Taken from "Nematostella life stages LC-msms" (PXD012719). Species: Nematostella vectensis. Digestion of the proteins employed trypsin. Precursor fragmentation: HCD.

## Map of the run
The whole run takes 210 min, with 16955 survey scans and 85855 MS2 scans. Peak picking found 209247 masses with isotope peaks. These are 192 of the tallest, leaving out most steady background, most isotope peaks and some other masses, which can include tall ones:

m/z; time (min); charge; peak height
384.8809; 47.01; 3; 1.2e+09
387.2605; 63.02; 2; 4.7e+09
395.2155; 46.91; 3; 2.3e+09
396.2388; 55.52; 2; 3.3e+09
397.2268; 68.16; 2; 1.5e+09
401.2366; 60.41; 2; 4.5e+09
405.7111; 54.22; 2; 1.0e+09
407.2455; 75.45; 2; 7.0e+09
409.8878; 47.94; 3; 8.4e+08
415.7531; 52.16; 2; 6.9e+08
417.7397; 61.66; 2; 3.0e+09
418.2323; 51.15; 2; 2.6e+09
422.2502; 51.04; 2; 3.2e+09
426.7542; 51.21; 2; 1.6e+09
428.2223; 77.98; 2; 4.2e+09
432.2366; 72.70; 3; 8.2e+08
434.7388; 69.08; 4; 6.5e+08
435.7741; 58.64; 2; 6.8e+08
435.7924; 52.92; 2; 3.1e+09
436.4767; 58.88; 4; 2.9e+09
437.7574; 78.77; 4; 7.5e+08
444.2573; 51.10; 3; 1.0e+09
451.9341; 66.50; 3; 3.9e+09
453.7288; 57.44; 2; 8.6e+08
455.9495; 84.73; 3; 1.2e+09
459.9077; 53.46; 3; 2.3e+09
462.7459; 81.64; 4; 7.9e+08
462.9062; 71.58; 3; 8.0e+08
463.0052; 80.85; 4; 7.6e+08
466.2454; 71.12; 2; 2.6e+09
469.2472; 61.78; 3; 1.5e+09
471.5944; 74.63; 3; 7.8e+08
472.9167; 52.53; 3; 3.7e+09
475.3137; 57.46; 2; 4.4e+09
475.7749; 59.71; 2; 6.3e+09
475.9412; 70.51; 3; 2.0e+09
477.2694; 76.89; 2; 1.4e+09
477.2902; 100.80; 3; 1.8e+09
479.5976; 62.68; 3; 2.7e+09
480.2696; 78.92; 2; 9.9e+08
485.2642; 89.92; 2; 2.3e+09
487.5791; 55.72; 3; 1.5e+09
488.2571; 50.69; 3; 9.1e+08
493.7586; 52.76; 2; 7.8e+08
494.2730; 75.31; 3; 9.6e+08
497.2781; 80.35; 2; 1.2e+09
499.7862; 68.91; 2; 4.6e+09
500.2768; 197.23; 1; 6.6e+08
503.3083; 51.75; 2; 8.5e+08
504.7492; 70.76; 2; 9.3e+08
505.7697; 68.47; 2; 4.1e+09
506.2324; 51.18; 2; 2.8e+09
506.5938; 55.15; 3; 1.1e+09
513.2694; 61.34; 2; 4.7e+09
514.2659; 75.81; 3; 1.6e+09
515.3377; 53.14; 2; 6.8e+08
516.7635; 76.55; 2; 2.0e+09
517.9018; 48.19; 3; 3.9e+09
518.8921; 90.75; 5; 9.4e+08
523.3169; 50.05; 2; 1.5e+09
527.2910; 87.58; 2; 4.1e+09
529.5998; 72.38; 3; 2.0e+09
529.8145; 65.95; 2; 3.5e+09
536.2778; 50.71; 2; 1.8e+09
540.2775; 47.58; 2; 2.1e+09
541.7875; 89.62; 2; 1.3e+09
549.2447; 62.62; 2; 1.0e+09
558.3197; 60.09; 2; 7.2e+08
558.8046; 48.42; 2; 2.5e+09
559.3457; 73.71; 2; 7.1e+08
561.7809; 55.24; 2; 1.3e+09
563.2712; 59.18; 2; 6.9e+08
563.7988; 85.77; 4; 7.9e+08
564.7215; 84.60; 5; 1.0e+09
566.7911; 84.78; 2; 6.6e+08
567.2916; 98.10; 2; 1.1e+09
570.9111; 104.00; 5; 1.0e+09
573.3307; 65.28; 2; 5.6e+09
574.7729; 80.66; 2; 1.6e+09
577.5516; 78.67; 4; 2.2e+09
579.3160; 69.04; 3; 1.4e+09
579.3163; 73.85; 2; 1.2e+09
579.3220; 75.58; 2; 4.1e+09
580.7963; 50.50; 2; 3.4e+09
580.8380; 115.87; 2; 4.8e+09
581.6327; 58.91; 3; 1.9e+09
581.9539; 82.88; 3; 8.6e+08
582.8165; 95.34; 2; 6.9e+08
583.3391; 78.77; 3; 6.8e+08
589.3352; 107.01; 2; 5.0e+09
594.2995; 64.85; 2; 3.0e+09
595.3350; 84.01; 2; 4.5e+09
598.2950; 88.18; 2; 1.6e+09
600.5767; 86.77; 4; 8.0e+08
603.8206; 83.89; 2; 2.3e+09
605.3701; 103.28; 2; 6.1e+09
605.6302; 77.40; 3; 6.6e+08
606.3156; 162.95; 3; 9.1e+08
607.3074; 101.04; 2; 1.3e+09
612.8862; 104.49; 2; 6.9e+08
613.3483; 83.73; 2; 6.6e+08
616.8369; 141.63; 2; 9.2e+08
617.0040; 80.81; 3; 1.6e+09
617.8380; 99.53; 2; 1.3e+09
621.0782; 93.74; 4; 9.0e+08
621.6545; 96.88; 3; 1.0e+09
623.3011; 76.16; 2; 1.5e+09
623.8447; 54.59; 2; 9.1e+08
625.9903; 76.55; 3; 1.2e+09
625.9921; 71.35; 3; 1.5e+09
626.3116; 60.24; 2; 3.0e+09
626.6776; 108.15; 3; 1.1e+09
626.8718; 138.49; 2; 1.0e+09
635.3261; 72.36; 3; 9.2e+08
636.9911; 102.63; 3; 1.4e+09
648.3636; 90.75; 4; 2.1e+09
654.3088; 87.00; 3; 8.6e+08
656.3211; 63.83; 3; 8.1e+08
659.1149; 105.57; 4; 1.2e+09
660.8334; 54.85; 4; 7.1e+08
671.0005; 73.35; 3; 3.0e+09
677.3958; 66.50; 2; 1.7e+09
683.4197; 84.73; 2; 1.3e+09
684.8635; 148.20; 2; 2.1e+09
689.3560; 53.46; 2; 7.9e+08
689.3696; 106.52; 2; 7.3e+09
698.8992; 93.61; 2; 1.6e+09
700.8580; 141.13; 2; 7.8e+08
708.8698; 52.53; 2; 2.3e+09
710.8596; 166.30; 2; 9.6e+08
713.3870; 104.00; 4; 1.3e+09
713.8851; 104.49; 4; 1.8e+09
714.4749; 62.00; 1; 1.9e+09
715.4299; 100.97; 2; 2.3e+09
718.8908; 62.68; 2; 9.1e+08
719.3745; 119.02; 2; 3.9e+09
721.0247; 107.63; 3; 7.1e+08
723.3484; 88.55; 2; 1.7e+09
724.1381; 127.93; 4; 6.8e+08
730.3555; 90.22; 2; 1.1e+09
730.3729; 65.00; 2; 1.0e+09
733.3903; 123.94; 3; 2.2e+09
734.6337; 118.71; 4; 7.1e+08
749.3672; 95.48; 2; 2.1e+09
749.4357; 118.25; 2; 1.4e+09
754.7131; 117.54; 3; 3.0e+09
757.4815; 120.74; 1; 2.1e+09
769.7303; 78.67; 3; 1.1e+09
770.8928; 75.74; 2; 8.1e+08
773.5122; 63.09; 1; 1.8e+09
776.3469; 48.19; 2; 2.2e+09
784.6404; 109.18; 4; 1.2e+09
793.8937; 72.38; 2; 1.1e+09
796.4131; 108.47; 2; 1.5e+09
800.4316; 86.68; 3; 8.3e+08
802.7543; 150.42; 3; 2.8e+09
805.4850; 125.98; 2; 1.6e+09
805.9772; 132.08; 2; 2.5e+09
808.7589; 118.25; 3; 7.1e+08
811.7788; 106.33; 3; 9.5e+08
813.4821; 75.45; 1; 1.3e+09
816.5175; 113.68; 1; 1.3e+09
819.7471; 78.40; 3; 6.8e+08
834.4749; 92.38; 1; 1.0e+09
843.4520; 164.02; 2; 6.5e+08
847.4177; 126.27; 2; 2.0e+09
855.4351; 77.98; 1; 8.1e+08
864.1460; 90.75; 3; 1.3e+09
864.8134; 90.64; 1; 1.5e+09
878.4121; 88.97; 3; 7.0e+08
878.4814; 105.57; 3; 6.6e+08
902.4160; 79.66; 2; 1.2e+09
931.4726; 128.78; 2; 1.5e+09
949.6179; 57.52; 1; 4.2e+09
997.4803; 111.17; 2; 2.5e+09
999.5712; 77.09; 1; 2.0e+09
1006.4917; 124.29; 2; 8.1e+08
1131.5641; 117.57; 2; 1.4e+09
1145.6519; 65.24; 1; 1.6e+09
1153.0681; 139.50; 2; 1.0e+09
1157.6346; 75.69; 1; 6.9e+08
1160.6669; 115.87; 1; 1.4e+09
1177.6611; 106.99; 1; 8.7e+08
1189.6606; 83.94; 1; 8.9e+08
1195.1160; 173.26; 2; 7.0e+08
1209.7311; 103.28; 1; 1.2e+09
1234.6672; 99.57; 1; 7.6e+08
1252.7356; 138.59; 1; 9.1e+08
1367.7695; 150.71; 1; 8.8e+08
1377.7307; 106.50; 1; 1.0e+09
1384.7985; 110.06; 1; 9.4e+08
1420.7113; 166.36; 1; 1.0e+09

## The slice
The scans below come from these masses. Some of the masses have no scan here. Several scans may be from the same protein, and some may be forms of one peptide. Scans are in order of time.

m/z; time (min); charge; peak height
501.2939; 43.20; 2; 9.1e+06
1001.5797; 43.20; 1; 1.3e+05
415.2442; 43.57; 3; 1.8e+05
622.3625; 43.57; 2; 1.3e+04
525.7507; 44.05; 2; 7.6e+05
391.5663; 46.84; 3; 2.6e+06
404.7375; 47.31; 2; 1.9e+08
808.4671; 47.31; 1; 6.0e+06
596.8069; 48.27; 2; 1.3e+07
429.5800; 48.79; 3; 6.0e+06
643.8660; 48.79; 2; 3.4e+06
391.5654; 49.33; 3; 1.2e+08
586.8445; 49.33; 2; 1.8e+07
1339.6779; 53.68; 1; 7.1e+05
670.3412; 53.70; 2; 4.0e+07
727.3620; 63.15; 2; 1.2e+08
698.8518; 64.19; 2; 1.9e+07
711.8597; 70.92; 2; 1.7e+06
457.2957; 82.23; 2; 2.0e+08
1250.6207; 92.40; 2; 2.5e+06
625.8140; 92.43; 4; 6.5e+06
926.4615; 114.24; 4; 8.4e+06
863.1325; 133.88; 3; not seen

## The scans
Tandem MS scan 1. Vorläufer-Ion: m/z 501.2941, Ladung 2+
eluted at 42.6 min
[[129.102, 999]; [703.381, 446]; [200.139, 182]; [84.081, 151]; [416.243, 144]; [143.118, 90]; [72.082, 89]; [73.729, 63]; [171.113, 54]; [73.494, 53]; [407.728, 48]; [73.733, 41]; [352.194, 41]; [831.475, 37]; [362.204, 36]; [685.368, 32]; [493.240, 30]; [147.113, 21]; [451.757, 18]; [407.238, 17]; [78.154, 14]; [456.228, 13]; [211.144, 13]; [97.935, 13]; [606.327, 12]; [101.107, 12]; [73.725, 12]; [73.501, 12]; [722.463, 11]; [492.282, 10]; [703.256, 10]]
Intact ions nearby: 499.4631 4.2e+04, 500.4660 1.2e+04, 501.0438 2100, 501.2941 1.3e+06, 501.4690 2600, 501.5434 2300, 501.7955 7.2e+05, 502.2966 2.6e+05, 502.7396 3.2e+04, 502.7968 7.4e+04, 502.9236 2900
Suggested sequence: VAKPLMNTK (99%)
Protein: Vitellogenin (NEMVEDRAFT_v1g205229, A7S177)
Fragment matches: 72.082 [V immonium], 84.081 [K-NH3 immonium], 101.107 [K immonium], 129.102 [y1-H2O], 143.118 [a2], 147.113 [y1], 171.113 [b2], 200.139 [int. AK], 211.144 [int. PL], 352.194 [y6^2+], 362.204 [y3], 407.238 [y7-H2O^2+], 407.728 [y7-NH3^2+], 416.243 [y7^2+], 451.757 [y8^2+], 456.228 [int. PLMN], 493.240 [y4], 606.327 [y5], 685.368 [y6-H2O], 703.381 [y6], 831.475 [y7]

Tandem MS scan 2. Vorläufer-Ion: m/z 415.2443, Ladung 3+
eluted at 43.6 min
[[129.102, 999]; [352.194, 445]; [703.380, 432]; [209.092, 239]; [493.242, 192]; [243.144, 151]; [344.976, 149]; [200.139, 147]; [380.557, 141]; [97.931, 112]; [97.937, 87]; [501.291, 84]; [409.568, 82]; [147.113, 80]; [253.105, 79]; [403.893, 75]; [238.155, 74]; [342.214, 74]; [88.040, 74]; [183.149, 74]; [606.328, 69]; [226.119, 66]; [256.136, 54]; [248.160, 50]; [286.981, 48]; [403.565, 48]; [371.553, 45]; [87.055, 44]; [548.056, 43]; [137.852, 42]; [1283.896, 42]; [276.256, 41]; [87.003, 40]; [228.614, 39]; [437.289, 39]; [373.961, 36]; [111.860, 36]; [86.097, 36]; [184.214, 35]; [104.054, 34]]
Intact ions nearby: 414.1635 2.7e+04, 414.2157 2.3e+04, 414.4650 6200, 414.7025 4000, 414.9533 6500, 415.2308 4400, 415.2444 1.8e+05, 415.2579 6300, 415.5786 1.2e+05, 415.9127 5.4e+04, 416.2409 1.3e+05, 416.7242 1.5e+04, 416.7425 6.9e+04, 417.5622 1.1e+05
Compared with scan 1, this peptide measures about 242.14 Da heavier. The peaks in common include that scan's y1, y4, y5, y6 and y6^2+.
Suggested sequence: NKVAKPLMNTK (99%)
Protein: Vitellogenin (NEMVEDRAFT_v1g205229, A7S177)
Fragment matches: 86.097 [L/I immonium], 87.055 [a1], 104.054 [M immonium], 129.102 [y1-H2O], 147.113 [y1], 226.119 [b2-NH3], 243.144 [b2], 248.160 [y2], 342.214 [b3], 352.194 [y6^2+], 409.568 [precursor-NH3^3+], 493.242 [y4], 501.291 [y9^2+], 606.328 [y5], 703.380 [y6]

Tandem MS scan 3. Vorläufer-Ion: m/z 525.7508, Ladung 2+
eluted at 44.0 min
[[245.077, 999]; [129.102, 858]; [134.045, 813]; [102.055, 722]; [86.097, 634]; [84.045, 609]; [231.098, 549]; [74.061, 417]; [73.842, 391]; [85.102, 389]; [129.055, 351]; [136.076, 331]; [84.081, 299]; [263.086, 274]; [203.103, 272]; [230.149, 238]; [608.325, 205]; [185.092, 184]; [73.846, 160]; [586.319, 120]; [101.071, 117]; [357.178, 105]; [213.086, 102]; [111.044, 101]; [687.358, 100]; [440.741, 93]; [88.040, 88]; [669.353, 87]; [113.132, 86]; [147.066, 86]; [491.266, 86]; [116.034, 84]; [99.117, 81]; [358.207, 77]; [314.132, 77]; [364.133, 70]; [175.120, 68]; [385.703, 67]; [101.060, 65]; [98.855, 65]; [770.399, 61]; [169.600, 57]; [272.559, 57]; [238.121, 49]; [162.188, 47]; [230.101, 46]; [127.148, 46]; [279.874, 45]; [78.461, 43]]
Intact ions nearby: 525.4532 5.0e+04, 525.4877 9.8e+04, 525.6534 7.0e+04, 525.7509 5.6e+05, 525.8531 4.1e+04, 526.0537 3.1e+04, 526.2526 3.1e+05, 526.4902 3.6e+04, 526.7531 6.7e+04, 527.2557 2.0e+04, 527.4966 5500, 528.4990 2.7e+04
Suggested sequence: TKQDLTTED (99%)
Protein: Vitellogenin (NEMVEDRAFT_v1g205229, A7S177)
Fragment matches: 74.061 [a1], 84.045 [E-H2O immonium], 84.081 [K-NH3 immonium], 86.097 [L/I immonium], 88.040 [D immonium], 101.071 [Q immonium], 102.055 [E immonium], 116.034 [y1-H2O], 134.045 [y1], 230.149 [b2], 245.077 [y2-H2O], 263.086 [y2], 357.178 [int. QDL], 358.207 [b3], 364.133 [y3], 385.703 [b7-H2O^2+], 586.319 [b5], 669.353 [b6-H2O], 687.358 [b6], 770.399 [b7-H2O]

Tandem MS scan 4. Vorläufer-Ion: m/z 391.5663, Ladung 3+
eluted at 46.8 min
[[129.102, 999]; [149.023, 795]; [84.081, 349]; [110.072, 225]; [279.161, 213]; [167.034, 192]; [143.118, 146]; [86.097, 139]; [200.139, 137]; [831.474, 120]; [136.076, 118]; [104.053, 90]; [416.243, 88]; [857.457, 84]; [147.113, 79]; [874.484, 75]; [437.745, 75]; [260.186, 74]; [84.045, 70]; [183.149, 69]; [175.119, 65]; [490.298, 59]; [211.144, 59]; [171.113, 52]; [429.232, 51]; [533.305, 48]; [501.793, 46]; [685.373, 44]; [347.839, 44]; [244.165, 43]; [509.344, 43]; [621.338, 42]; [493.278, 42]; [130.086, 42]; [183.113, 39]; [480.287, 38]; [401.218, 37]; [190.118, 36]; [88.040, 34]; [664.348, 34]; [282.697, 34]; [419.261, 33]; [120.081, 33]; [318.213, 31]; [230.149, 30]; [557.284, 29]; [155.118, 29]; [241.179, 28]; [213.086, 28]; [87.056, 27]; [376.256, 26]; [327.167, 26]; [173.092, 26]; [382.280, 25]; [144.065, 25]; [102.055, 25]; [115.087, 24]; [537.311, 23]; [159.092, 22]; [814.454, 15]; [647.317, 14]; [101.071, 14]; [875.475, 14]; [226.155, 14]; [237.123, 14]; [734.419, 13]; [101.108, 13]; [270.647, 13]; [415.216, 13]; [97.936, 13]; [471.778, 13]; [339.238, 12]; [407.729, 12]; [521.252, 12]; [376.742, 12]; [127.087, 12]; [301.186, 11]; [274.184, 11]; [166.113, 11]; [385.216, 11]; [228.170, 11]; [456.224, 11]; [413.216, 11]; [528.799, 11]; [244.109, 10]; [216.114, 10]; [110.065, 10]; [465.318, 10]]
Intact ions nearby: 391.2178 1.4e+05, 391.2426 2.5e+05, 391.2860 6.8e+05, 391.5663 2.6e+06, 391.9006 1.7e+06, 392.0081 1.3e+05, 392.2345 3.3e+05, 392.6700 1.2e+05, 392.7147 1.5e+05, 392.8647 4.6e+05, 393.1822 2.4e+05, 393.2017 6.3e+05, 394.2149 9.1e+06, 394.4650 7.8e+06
Compared with scan 1, this peptide measures about 171.10 Da heavier. Shared peaks include that scan's b2 and y1. Moved by the same mass, divided by the ion's charge: scan 1's y3 to 533.305 (y4 here), y4 to 664.348 (y5 here), y6 to 874.484 (y7 here), y6^2+ to 437.745 (y7^2+ here), y7^2+ to 501.793 (y8^2+ here).
Suggested sequence: VAKPLMNTK[Carbamyl]K (90%)
Protein: Vitellogenin (NEMVEDRAFT_v1g205229, A7S177)
Fragment matches: 84.081 [K-NH3 immonium], 86.097 [L/I immonium], 87.056 [N immonium], 101.108 [K immonium], 104.053 [M immonium], 129.102 [y1-H2O], 130.086 [y1-NH3], 143.118 [a2], 147.113 [y1], 171.113 [b2], 190.118 [b4-NH3^2+], 301.186 [y2-NH3], 318.213 [y2], 339.238 [int. KPL], 419.261 [y3], 429.232 [y7-NH3^2+], 437.745 [y7^2+], 493.278 [y8-NH3^2+], 501.793 [y8^2+], 509.344 [b5], 528.799 [y9-NH3^2+], 533.305 [y4], 537.311 [y9^2+], 647.317 [y5-NH3], 664.348 [y5], 857.457 [y7-NH3], 874.484 [y7]

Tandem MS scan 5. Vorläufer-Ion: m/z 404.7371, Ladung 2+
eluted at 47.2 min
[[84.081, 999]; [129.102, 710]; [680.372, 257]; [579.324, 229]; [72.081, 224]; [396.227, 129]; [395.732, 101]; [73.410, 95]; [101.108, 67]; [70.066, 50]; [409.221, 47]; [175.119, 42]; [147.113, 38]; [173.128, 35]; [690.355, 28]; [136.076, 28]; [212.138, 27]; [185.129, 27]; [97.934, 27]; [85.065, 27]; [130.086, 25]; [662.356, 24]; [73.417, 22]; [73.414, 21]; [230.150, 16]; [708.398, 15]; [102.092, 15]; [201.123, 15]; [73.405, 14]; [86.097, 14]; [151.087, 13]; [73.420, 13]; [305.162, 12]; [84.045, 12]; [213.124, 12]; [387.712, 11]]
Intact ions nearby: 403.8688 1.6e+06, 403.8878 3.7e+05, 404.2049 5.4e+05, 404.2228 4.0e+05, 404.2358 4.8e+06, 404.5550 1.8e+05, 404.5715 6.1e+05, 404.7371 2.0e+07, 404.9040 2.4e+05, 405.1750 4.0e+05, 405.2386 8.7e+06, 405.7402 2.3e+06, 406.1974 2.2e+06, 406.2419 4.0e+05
Suggested sequence: KTGLSFR (95%)
Protein: Vitellogenin (NEMVEDRAFT_v1g205229, A7S177)
Fragment matches: 84.081 [K-NH3 immonium], 86.097 [L/I immonium], 101.108 [a1], 175.119 [y1], 212.138 [b2-H2O], 213.124 [b2-NH3], 230.150 [b2], 305.162 [y2-NH3], 395.732 [precursor-H2O^2+], 396.227 [precursor-NH3^2+], 409.221 [y3], 579.324 [y5], 662.356 [y6-H2O], 680.372 [y6]

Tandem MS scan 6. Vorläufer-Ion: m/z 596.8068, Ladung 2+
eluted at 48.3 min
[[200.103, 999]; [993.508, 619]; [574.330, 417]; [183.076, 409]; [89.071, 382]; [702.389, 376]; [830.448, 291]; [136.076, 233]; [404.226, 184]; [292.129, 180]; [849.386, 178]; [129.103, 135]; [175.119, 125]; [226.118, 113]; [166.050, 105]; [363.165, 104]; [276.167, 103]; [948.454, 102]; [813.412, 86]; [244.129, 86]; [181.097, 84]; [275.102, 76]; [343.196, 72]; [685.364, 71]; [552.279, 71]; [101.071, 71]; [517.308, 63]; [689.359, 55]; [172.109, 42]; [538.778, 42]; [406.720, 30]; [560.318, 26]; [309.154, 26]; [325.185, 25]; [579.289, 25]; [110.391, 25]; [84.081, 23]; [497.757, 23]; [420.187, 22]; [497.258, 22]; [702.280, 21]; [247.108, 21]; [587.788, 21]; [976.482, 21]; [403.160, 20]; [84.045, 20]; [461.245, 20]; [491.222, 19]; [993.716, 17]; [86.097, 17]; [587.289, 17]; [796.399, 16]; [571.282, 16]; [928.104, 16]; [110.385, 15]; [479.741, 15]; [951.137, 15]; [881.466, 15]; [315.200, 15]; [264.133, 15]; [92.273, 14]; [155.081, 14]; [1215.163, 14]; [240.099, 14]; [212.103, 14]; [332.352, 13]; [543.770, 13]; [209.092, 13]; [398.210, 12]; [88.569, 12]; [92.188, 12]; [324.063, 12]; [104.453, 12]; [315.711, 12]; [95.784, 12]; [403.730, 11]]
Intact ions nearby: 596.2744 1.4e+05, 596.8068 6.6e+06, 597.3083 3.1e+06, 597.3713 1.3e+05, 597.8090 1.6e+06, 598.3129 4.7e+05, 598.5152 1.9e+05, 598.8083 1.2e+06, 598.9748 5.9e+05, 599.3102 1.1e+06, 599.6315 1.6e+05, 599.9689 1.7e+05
Suggested sequence: AQYQQGIQTR (99%)
Protein: Vitellogenin (NEMVEDRAFT_v1g205229, A7S177)
Fragment matches: 84.045 [Q-NH3 immonium], 86.097 [L/I immonium], 101.071 [Q immonium], 136.076 [Y immonium], 172.109 [a2], 175.119 [y1], 183.076 [b2-NH3], 200.103 [b2], 264.133 [int. QY-CO], 276.167 [y2], 292.129 [int. QY], 325.185 [int. IQT-H2O], 343.196 [int. IQT], 363.165 [b3], 404.226 [y3], 406.720 [y7-H2O^2+], 420.187 [int. QYQ], 491.222 [b4], 497.258 [y8^2+], 497.757 [y8^2+ M+1], 517.308 [y4], 552.279 [y9-H2O^2+], 574.330 [y5], 685.364 [y6-NH3], 702.389 [y6], 830.448 [y7], 976.482 [y8-NH3], 993.508 [y8]

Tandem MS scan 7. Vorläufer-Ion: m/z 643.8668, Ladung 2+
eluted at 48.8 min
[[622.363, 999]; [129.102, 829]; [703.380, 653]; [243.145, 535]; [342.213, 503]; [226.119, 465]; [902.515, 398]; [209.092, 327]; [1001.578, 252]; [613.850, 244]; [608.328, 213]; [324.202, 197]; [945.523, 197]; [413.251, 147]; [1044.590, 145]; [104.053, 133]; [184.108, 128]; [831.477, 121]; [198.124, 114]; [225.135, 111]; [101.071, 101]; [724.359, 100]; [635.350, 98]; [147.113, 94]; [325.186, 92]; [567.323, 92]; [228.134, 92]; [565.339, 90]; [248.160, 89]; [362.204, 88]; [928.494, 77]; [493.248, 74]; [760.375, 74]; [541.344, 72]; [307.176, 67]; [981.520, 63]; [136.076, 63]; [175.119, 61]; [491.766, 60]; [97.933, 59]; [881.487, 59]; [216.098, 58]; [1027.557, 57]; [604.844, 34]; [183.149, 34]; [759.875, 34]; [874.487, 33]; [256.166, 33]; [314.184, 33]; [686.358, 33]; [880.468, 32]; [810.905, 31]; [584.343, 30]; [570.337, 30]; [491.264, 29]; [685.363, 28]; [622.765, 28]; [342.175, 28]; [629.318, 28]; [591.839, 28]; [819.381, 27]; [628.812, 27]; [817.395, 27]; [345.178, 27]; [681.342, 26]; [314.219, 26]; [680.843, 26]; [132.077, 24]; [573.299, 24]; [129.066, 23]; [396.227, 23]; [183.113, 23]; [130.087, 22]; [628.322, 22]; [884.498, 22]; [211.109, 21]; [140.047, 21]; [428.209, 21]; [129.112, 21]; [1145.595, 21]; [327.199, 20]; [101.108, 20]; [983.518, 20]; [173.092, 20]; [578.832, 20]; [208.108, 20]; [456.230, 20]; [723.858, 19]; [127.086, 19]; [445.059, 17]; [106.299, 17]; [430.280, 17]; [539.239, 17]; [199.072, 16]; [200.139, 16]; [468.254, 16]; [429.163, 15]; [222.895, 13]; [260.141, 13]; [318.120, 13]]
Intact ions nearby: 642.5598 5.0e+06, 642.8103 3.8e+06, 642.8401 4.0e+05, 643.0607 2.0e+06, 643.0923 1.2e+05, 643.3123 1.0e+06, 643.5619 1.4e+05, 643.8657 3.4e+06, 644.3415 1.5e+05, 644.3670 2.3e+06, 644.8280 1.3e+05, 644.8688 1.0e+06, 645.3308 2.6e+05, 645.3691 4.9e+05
Against scan 2, this peptide measures about 43.01 Da heavier. The peaks in common include scan 2's b2, b3, y1, y2, y4 and y6.
Suggested sequence: NKVAK[Carbamyl]PLMNTK (90%)
Protein: Vitellogenin (NEMVEDRAFT_v1g205229, A7S177)
Fragment matches: 101.108 [K immonium], 104.053 [M immonium], 129.102 [y1-H2O], 130.087 [y1-NH3], 147.113 [y1], 216.098 [int. NT], 225.135 [b2-H2O], 226.119 [b2-NH3], 243.145 [b2], 248.160 [y2], 314.219 [a3], 324.202 [b3-H2O], 325.186 [b3-NH3], 342.213 [b3], 345.178 [y3-NH3], 362.204 [y3], 396.227 [b4-NH3], 413.251 [b4], 456.230 [int. PLMN], 493.248 [y4], 567.323 [b5-NH3], 584.343 [b5], 635.350 [precursor-NH3^2+], 685.363 [y6-H2O], 686.358 [y6-NH3], 703.380 [y6], 874.487 [y7], 928.494 [y8-NH3], 945.523 [y8], 1027.557 [y9-NH3], 1044.590 [y9]

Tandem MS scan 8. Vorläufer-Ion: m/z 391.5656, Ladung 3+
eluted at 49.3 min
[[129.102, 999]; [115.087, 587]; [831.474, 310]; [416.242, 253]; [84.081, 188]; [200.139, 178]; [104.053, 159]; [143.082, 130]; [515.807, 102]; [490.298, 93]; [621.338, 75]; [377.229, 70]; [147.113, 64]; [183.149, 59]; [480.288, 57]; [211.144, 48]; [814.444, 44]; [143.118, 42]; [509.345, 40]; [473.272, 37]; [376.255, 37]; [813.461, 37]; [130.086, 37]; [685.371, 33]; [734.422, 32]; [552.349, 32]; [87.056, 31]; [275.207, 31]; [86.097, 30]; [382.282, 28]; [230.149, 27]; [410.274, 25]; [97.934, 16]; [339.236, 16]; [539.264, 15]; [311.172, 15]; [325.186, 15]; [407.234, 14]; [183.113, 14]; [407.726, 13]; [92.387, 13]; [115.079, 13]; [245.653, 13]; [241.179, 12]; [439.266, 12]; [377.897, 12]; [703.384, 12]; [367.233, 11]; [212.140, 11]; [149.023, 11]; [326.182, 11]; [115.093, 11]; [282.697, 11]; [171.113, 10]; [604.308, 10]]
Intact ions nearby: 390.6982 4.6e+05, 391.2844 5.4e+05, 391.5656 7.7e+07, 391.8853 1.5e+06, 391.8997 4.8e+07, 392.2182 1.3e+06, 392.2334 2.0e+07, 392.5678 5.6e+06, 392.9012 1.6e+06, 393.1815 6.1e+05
Suggested sequence: [Carbamyl]-VAKPLMNTKK (90%)
Protein: Vitellogenin (NEMVEDRAFT_v1g205229, A7S177)
Fragment matches: 84.081 [K-NH3 immonium], 86.097 [L/I immonium], 87.056 [N immonium], 104.053 [M immonium], 115.087 [a1], 129.102 [y1-H2O], 130.086 [y1-NH3], 143.082 [b1], 147.113 [y1], 183.149 [int. PL-CO], 200.139 [int. AK], 211.144 [int. PL], 212.140 [int. TK-H2O], 230.149 [int. TK], 245.653 [y4^2+], 275.207 [y2], 311.172 [y5^2+], 325.186 [b3-NH3], 339.236 [int. KPL], 376.255 [y3], 407.234 [y7-H2O^2+], 407.726 [y7-NH3^2+], 410.274 [int. AKPL], 416.242 [y7^2+], 439.266 [b4], 473.272 [y4-NH3], 480.288 [y8^2+], 490.298 [y4], 515.807 [y9^2+], 552.349 [b5], 604.308 [y5-NH3], 621.338 [y5], 685.371 [int. PLMNTK], 734.422 [y6], 813.461 [y7-H2O], 814.444 [y7-NH3], 831.474 [y7]

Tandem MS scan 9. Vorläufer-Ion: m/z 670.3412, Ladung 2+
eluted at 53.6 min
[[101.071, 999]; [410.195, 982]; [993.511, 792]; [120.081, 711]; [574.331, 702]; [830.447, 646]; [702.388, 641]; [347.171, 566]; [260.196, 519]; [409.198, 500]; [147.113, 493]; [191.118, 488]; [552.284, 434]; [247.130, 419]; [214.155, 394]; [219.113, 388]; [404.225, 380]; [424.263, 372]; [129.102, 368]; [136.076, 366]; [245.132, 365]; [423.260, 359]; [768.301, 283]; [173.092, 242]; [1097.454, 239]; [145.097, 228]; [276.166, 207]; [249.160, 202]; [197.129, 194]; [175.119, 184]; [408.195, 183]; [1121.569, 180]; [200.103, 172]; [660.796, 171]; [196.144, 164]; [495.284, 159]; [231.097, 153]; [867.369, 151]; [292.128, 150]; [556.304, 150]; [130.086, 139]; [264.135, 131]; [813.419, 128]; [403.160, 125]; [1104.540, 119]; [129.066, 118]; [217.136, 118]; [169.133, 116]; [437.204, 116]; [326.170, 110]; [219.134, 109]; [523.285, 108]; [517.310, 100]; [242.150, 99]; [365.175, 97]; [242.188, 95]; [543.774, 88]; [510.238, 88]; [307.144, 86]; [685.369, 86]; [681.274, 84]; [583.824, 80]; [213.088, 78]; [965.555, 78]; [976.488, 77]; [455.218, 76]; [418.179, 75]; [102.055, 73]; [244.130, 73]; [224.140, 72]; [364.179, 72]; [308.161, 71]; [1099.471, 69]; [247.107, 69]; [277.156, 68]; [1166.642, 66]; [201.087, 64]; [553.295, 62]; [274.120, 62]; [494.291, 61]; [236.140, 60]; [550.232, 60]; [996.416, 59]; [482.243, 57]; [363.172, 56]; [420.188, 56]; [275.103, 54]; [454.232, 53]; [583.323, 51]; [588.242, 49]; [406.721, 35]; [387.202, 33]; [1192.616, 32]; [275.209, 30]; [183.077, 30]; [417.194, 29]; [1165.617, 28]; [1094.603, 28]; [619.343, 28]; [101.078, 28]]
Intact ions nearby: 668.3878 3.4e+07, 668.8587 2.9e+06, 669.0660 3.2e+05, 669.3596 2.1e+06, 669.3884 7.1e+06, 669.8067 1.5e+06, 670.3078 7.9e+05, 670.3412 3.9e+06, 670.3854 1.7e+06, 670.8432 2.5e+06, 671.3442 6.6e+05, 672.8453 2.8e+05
Relative to scan 6, this peptide measures about 147.07 Da heavier. Shared peaks include scan 6's y1, y2, y3, y4, y5, y6, y7 and y8. Shifted by that mass: that scan's b2 to 347.171 (b3 here), b3 to 510.238 (b4 here).
Suggested sequence: FAQYQQGIQTR (99%)
Protein: Vitellogenin (NEMVEDRAFT_v1g205229, A7S177)
Fragment matches: 101.071 [Q immonium], 120.081 [F immonium], 136.076 [Y immonium], 175.119 [y1], 191.118 [a2], 219.113 [b2], 276.166 [y2], 347.171 [b3], 387.202 [y3-NH3], 404.225 [y3], 406.721 [y7-H2O^2+], 420.188 [int. QYQ], 482.243 [a4], 510.238 [b4], 517.310 [y4], 552.284 [y9-H2O^2+], 574.331 [y5], 685.369 [y6-NH3], 702.388 [y6], 813.419 [y7-NH3], 830.447 [y7], 976.488 [y8-NH3], 993.511 [y8], 1104.540 [y9-NH3], 1121.569 [y9], 1192.616 [y10]

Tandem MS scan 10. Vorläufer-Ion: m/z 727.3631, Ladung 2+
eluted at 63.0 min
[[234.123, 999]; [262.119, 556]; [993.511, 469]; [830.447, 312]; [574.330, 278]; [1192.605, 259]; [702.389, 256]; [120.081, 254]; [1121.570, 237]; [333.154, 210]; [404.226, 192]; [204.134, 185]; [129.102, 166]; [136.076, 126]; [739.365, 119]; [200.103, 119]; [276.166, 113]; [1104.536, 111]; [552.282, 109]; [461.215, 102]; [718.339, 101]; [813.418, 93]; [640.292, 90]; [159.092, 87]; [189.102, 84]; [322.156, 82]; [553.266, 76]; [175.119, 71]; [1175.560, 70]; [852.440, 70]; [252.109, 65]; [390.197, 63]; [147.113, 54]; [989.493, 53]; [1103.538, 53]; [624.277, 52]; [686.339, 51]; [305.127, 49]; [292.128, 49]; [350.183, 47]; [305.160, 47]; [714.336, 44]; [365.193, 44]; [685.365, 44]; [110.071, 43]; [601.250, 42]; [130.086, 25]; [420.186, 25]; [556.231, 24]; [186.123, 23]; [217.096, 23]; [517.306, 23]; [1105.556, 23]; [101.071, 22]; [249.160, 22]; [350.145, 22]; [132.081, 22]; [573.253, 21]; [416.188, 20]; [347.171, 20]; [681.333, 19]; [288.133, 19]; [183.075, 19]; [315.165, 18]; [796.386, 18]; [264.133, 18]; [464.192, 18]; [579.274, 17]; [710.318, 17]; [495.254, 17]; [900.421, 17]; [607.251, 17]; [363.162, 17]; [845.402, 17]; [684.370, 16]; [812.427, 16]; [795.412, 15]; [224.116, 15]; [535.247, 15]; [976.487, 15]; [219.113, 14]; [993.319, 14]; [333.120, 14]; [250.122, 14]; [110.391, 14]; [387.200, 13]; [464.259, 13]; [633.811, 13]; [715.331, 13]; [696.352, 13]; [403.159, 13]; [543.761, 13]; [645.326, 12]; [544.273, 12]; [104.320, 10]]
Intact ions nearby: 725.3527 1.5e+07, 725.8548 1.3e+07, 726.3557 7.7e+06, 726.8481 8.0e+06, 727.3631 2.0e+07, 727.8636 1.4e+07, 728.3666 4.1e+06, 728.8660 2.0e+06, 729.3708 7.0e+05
Compared with scan 9, this peptide measures about 114.04 Da heavier. Recurring here: scan 9's y3, y4, y5, y6, y7, y8, y9 and y10. Moved by the same mass: scan 9's b2 to 333.154 (b3 here), b3 to 461.215 (b4 here), b4 to 624.277 (b5 here).
Suggested sequence: [Carbamidomethyl]-GFAQYQQGIQTR (70%)
Protein: Vitellogenin (NEMVEDRAFT_v1g205229, A7S177), if the peptide is right
Fragment matches: 101.071 [Q immonium], 120.081 [F immonium], 136.076 [Y immonium], 175.119 [y1], 200.103 [int. AQ], 219.113 [int. FA], 234.123 [a2], 262.119 [b2], 264.133 [int. QY-CO], 276.166 [y2], 292.128 [int. QY], 305.160 [a3], 333.154 [b3], 347.171 [int. FAQ], 387.200 [y3-NH3], 404.226 [y3], 420.186 [int. QYQ], 461.215 [b4], 517.306 [y4], 552.282 [y9-H2O^2+], 574.330 [y5], 607.251 [b5-NH3], 624.277 [b5], 685.365 [y6-NH3], 702.389 [y6], 813.418 [y7-NH3], 830.447 [y7], 976.487 [y8-NH3], 993.511 [y8], 1104.536 [y9-NH3], 1121.570 [y9], 1192.605 [y10]

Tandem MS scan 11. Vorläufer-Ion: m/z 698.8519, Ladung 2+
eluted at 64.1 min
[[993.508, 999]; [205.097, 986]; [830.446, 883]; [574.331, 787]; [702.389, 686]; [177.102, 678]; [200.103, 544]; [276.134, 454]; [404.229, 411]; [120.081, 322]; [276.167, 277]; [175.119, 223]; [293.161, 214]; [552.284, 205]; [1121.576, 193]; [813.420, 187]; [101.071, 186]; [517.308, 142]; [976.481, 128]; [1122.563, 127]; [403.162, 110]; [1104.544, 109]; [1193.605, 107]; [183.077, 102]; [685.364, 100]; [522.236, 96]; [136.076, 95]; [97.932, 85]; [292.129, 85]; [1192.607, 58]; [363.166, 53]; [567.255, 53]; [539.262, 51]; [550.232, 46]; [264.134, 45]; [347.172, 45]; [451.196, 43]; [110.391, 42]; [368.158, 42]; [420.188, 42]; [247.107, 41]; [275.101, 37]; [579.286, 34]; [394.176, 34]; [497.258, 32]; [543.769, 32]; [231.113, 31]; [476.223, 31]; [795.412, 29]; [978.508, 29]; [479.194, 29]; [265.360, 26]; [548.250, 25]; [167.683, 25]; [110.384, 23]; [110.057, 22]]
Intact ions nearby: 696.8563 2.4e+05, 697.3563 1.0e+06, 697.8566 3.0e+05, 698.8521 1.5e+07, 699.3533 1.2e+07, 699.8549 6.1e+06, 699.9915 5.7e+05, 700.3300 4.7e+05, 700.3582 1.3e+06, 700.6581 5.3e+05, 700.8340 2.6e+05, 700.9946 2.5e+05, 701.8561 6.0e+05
Against scan 9, the neutral mass is about 57.02 Da heavier. Recurring here: that scan's y3, y4, y5, y6, y7, y8, y9 and y10. Moved by the same mass: scan 9's b2 to 276.134 (b3 here), b4 to 567.255 (b5 here).
Suggested sequence: GFAQYQQGIQTR (99%)
Protein: Vitellogenin (NEMVEDRAFT_v1g205229, A7S177)
Fragment matches: 101.071 [Q immonium], 120.081 [F immonium], 136.076 [Y immonium], 175.119 [y1], 177.102 [a2], 200.103 [int. AQ], 205.097 [b2], 264.134 [int. QY-CO], 276.134 [b3], 276.167 [y2], 292.129 [int. QY], 347.172 [int. FAQ], 363.166 [int. AQY], 404.229 [y3], 420.188 [int. QYQ], 497.258 [y8^2+], 517.308 [y4], 539.262 [a5], 548.250 [int. QYQQ], 550.232 [b5-NH3], 552.284 [y9-H2O^2+], 567.255 [b5], 574.331 [y5], 685.364 [y6-NH3], 702.389 [y6], 813.420 [y7-NH3], 830.446 [y7], 976.481 [y8-NH3], 993.508 [y8], 1104.544 [y9-NH3], 1121.576 [y9], 1192.607 [y10]

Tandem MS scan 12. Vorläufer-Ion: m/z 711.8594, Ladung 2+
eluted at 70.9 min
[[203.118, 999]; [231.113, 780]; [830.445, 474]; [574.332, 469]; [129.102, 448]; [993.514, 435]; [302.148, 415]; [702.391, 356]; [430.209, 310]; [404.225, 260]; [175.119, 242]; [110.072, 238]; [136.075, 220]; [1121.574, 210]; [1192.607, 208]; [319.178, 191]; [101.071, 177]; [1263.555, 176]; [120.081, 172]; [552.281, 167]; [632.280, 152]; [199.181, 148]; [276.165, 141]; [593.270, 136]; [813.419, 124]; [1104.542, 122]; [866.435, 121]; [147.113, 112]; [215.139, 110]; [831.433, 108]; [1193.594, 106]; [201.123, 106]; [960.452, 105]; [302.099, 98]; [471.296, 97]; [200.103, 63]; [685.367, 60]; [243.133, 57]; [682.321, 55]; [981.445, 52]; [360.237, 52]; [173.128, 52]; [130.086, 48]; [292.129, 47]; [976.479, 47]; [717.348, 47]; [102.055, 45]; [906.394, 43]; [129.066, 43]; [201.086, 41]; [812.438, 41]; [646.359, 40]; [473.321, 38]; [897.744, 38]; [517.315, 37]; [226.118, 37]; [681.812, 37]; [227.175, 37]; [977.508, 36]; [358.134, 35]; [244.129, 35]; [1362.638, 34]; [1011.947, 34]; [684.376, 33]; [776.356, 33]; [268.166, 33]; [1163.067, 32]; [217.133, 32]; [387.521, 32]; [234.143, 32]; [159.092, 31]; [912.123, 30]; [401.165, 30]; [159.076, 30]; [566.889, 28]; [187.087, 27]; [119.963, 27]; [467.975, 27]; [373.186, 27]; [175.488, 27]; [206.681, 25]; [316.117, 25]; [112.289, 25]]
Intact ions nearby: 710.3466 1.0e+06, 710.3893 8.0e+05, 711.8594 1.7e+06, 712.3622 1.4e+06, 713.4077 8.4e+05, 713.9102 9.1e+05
Against scan 11, the neutral mass is about 26.02 Da heavier. The peaks in common include that scan's y3, y4, y5, y6, y7, y8, y9 and y10. Shifted by that mass: that scan's b2 to 231.113, b3 to 302.148, b5 to 593.270.
Suggested sequence: [Delta:H(2)C(2)]-GFAQYQQGIQTR (90%)
Protein: Vitellogenin (NEMVEDRAFT_v1g205229, A7S177)
Fragment matches: 101.071 [Q immonium], 120.081 [F immonium], 136.075 [Y immonium], 175.119 [y1], 200.103 [int. AQ], 203.118 [a2], 231.113 [b2], 276.165 [y2], 292.129 [int. QY], 302.148 [b3], 404.225 [y3], 430.209 [b4], 517.315 [y4], 552.281 [y9-H2O^2+], 574.332 [y5], 593.270 [b5], 684.376 [y6-H2O], 685.367 [y6-NH3], 702.391 [y6], 812.438 [y7-H2O], 813.419 [y7-NH3], 830.445 [y7], 976.479 [y8-NH3], 993.514 [y8], 1104.542 [y9-NH3], 1121.574 [y9], 1192.607 [y10]

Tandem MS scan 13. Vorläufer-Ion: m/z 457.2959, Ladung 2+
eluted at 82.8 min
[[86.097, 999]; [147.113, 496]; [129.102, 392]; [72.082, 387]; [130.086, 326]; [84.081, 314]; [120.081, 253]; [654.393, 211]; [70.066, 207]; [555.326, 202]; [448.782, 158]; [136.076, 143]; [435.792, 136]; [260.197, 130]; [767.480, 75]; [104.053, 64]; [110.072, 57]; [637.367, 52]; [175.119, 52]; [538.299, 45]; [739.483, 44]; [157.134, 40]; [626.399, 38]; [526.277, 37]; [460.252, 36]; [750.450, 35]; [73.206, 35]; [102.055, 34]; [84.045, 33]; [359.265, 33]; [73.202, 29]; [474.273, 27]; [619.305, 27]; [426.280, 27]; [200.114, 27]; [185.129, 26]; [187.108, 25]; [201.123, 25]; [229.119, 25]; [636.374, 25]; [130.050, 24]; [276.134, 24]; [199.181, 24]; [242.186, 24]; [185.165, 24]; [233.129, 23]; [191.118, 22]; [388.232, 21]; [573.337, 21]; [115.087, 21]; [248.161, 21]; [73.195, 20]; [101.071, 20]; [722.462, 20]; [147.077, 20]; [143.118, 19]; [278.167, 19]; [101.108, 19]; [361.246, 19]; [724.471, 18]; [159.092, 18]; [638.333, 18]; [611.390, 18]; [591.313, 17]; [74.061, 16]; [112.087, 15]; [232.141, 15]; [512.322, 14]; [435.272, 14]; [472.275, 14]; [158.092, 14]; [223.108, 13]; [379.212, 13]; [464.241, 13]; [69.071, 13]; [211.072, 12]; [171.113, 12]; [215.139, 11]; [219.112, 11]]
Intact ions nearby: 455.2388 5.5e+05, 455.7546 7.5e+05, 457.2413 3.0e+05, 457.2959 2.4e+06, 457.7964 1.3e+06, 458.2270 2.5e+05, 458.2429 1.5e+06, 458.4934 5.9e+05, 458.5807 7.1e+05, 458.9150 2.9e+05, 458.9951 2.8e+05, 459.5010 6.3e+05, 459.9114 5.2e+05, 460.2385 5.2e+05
Suggested sequence: [Carbamyl]-RLIEVLK (80%)
Protein: Vitellogenin (NEMVEDRAFT_v1g205229, A7S177), if the peptide is right
Fragment matches: 72.082 [V immonium], 84.045 [E-H2O immonium], 84.081 [K-NH3 immonium], 86.097 [L/I immonium], 101.108 [K immonium], 102.055 [E immonium], 112.087 [R-NH3 immonium], 129.102 [y1-H2O], 130.086 [y1-NH3], 147.113 [y1], 200.114 [b1], 201.123 [int. EV-CO], 229.119 [int. EV], 242.186 [y2-H2O], 260.197 [y2], 278.167 [b4^2+], 359.265 [y3], 426.280 [b3], 448.782 [precursor-NH3^2+], 538.299 [b4-NH3], 555.326 [b4], 626.399 [a5], 637.367 [b5-NH3], 654.393 [b5], 739.483 [a6], 750.450 [b6-NH3], 767.480 [b6]

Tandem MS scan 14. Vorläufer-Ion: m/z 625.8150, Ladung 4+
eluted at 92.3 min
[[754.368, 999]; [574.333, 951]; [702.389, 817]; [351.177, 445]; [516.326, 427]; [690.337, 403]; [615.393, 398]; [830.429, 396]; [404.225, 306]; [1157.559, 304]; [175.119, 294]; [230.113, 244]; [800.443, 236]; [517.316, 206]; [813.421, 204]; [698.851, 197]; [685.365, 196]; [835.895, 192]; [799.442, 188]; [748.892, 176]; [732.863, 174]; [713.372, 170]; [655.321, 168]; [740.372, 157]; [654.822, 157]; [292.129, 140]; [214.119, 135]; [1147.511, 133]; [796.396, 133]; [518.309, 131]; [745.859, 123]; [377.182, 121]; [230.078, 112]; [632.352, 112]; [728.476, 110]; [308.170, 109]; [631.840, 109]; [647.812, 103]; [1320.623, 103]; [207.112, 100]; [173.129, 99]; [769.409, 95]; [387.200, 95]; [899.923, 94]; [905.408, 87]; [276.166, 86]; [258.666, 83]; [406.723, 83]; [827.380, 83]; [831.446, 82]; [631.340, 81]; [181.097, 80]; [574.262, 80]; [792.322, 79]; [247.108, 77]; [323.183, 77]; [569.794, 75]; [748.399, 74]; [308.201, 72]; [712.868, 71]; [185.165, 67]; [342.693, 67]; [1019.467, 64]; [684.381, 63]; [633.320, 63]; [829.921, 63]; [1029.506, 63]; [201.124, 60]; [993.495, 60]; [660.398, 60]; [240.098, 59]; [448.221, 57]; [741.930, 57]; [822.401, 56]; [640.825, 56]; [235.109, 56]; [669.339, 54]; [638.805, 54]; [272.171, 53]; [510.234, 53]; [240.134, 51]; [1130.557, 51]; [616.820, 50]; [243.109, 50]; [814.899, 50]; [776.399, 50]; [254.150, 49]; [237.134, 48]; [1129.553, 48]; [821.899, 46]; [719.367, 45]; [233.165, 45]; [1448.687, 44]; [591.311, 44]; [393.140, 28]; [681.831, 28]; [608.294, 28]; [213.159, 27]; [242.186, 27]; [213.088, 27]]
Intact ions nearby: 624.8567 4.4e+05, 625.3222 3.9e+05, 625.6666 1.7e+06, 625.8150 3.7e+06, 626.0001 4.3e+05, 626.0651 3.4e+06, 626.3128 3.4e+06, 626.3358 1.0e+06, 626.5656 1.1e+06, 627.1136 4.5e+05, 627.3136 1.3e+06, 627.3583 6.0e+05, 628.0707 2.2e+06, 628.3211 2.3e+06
Relative to scan 11, the neutral mass is about 1103.54 Da heavier. The peaks in common include scan 11's y1, y2, y3, y5 and y6.
Suggested sequence: [Carbamyl]-AVHPEEELRGFAQYQQGIQTR (80%)
Protein: Vitellogenin (NEMVEDRAFT_v1g205229, A7S177), if the peptide is right
Fragment matches: 175.119 [y1], 214.119 [b2], 230.113 [int. QT], 237.134 [int. VH], 276.166 [y2], 292.129 [int. QY], 323.183 [a3], 342.693 [y6-H2O^2+], 351.177 [b3], 387.200 [y3-NH3], 404.225 [y3], 406.723 [y7-H2O^2+], 510.234 [int. FAQY], 574.333 [y5], 654.822 [b11^2+], 655.321 [b11^2+ M+1], 681.831 [b12-NH3^2+], 684.381 [y6-H2O], 685.365 [y6-NH3], 690.337 [b12^2+], 698.851 [y12^2+], 702.389 [y6], 745.859 [b13-NH3^2+], 754.368 [b13^2+], 813.421 [y7-NH3], 827.380 [b14-NH3^2+], 835.895 [b14^2+], 899.923 [b15^2+]

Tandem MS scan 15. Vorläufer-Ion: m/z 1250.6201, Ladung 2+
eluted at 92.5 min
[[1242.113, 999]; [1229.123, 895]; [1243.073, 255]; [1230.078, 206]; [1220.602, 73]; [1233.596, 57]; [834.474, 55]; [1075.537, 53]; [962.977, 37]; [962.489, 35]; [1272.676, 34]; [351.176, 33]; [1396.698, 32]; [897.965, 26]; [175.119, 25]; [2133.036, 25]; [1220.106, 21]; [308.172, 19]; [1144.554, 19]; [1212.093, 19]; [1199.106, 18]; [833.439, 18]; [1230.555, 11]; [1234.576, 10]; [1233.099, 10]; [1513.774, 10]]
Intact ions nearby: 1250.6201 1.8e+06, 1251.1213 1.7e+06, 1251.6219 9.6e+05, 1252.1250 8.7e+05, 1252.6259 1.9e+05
Suggested sequence: [Carbamyl]-AVHPEEELRGFAQYQQGIQTR (35%)
Protein: Vitellogenin (NEMVEDRAFT_v1g205229, A7S177), if the peptide is right
Fragment matches: 175.119 [y1], 351.176 [b3], 833.439 [y14^2+], 897.965 [y15^2+], 962.489 [y16^2+], 1075.537 [y18^2+], 1242.113 [precursor-NH3^2+], 1396.698 [y12], 2133.036 [y18-NH3]

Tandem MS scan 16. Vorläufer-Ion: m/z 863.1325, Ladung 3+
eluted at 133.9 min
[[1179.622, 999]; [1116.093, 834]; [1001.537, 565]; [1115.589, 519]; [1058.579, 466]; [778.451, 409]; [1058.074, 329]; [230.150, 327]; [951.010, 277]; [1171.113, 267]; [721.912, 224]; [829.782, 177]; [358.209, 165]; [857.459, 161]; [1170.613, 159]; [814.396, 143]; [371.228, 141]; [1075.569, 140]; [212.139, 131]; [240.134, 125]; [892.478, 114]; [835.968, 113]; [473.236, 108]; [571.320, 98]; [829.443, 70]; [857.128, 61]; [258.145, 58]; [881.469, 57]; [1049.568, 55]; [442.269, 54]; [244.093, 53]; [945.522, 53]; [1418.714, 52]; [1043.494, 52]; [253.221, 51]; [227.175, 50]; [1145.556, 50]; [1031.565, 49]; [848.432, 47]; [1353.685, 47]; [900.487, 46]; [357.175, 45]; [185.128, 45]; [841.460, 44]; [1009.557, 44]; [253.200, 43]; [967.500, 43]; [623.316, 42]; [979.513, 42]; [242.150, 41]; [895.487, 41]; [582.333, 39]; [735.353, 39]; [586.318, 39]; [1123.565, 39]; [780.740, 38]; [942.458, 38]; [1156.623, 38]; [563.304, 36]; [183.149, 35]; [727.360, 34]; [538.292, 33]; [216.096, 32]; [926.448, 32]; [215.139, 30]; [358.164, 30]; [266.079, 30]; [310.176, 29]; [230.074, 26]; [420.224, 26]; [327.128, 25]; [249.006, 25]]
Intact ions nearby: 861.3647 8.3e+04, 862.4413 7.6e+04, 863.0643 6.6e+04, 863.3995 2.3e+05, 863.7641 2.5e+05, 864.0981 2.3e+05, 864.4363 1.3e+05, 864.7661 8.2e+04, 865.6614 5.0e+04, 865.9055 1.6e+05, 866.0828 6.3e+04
Relative to scan 3, this peptide measures about 1536.89 Da heavier. Recurring here: that scan's b2, b3 and b5.
Suggested sequence: TKQDLTTEDIPRMITEIITNVR (90%)
Protein: Vitellogenin (NEMVEDRAFT_v1g205229, A7S177)
Fragment matches: 212.139 [b2-H2O], 215.139 [int. LT], 216.096 [int. TN], 227.175 [int. II], 230.150 [b2], 244.093 [int. QD], 357.175 [int. QDL], 358.209 [b3], 442.269 [int. IITN], 473.236 [b4], 586.318 [b5], 721.912 [y12^2+], 778.451 [y13^2+], 829.443 [y21^3+], 829.782 [y21^3+ M+1], 835.968 [y14^2+], 857.128 [precursor-H2O^3+], 857.459 [precursor-NH3^3+], 900.487 [y15^2+], 951.010 [y16^2+], 1001.537 [y17^2+], 1049.568 [y18-NH3^2+], 1058.074 [y18^2+], 1058.579 [y18^2+ M+1], 1115.589 [y19^2+], 1116.093 [y19^2+ M+1], 1145.556 [b10], 1170.613 [y20-H2O^2+], 1171.113 [y20-NH3^2+], 1179.622 [y20^2+]

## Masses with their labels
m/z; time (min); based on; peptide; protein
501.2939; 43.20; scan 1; VAKPLMNTK; Vitellogenin (A7S177)
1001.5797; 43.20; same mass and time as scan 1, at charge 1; VAKPLMNTK; Vitellogenin (A7S177)
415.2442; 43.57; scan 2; NKVAKPLMNTK; Vitellogenin (A7S177)
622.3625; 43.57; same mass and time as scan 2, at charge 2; NKVAKPLMNTK; Vitellogenin (A7S177)
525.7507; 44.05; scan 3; TKQDLTTED; Vitellogenin (A7S177)
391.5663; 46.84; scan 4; VAKPLMNTK[Carbamyl]K; Vitellogenin (A7S177)
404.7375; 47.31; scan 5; KTGLSFR; Vitellogenin (A7S177)
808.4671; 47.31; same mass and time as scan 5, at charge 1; KTGLSFR; Vitellogenin (A7S177)
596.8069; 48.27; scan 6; AQYQQGIQTR; Vitellogenin (A7S177)
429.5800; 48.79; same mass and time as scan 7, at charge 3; NKVAK[Carbamyl]PLMNTK; Vitellogenin (A7S177)
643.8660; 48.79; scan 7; NKVAK[Carbamyl]PLMNTK; Vitellogenin (A7S177)
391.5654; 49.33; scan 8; [Carbamyl]-VAKPLMNTKK; Vitellogenin (A7S177)
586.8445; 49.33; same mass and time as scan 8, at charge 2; [Carbamyl]-VAKPLMNTKK; Vitellogenin (A7S177)
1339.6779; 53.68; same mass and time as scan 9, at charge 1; FAQYQQGIQTR; Vitellogenin (A7S177)
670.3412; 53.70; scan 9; FAQYQQGIQTR; Vitellogenin (A7S177)
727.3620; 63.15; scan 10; [Carbamidomethyl]-GFAQYQQGIQTR (uncertain); Vitellogenin (A7S177), if the peptide is right
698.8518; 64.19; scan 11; GFAQYQQGIQTR; Vitellogenin (A7S177)
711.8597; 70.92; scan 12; [Delta:H(2)C(2)]-GFAQYQQGIQTR; Vitellogenin (A7S177)
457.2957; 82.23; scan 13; [Carbamyl]-RLIEVLK (uncertain); Vitellogenin (A7S177), if the peptide is right
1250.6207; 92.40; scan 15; [Carbamyl]-AVHPEEELRGFAQYQQGIQTR (only a guess); Vitellogenin (A7S177), if the peptide is right
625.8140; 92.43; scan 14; [Carbamyl]-AVHPEEELRGFAQYQQGIQTR (uncertain); Vitellogenin (A7S177), if the peptide is right
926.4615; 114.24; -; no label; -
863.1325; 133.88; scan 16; TKQDLTTEDIPRMITEIITNVR; Vitellogenin (A7S177)

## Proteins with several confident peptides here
- Scans 1, 2, 3, 4, 5, 6, 7, 8, 9, 11, 12 and 16: 9 peptides of Vitellogenin (NEMVEDRAFT_v1g205229, A7S177). These scans cover residues 344-361, 371-382 and 392-413 of its 1488 residues. Scans 10, 13, 14 and 15 may belong here too.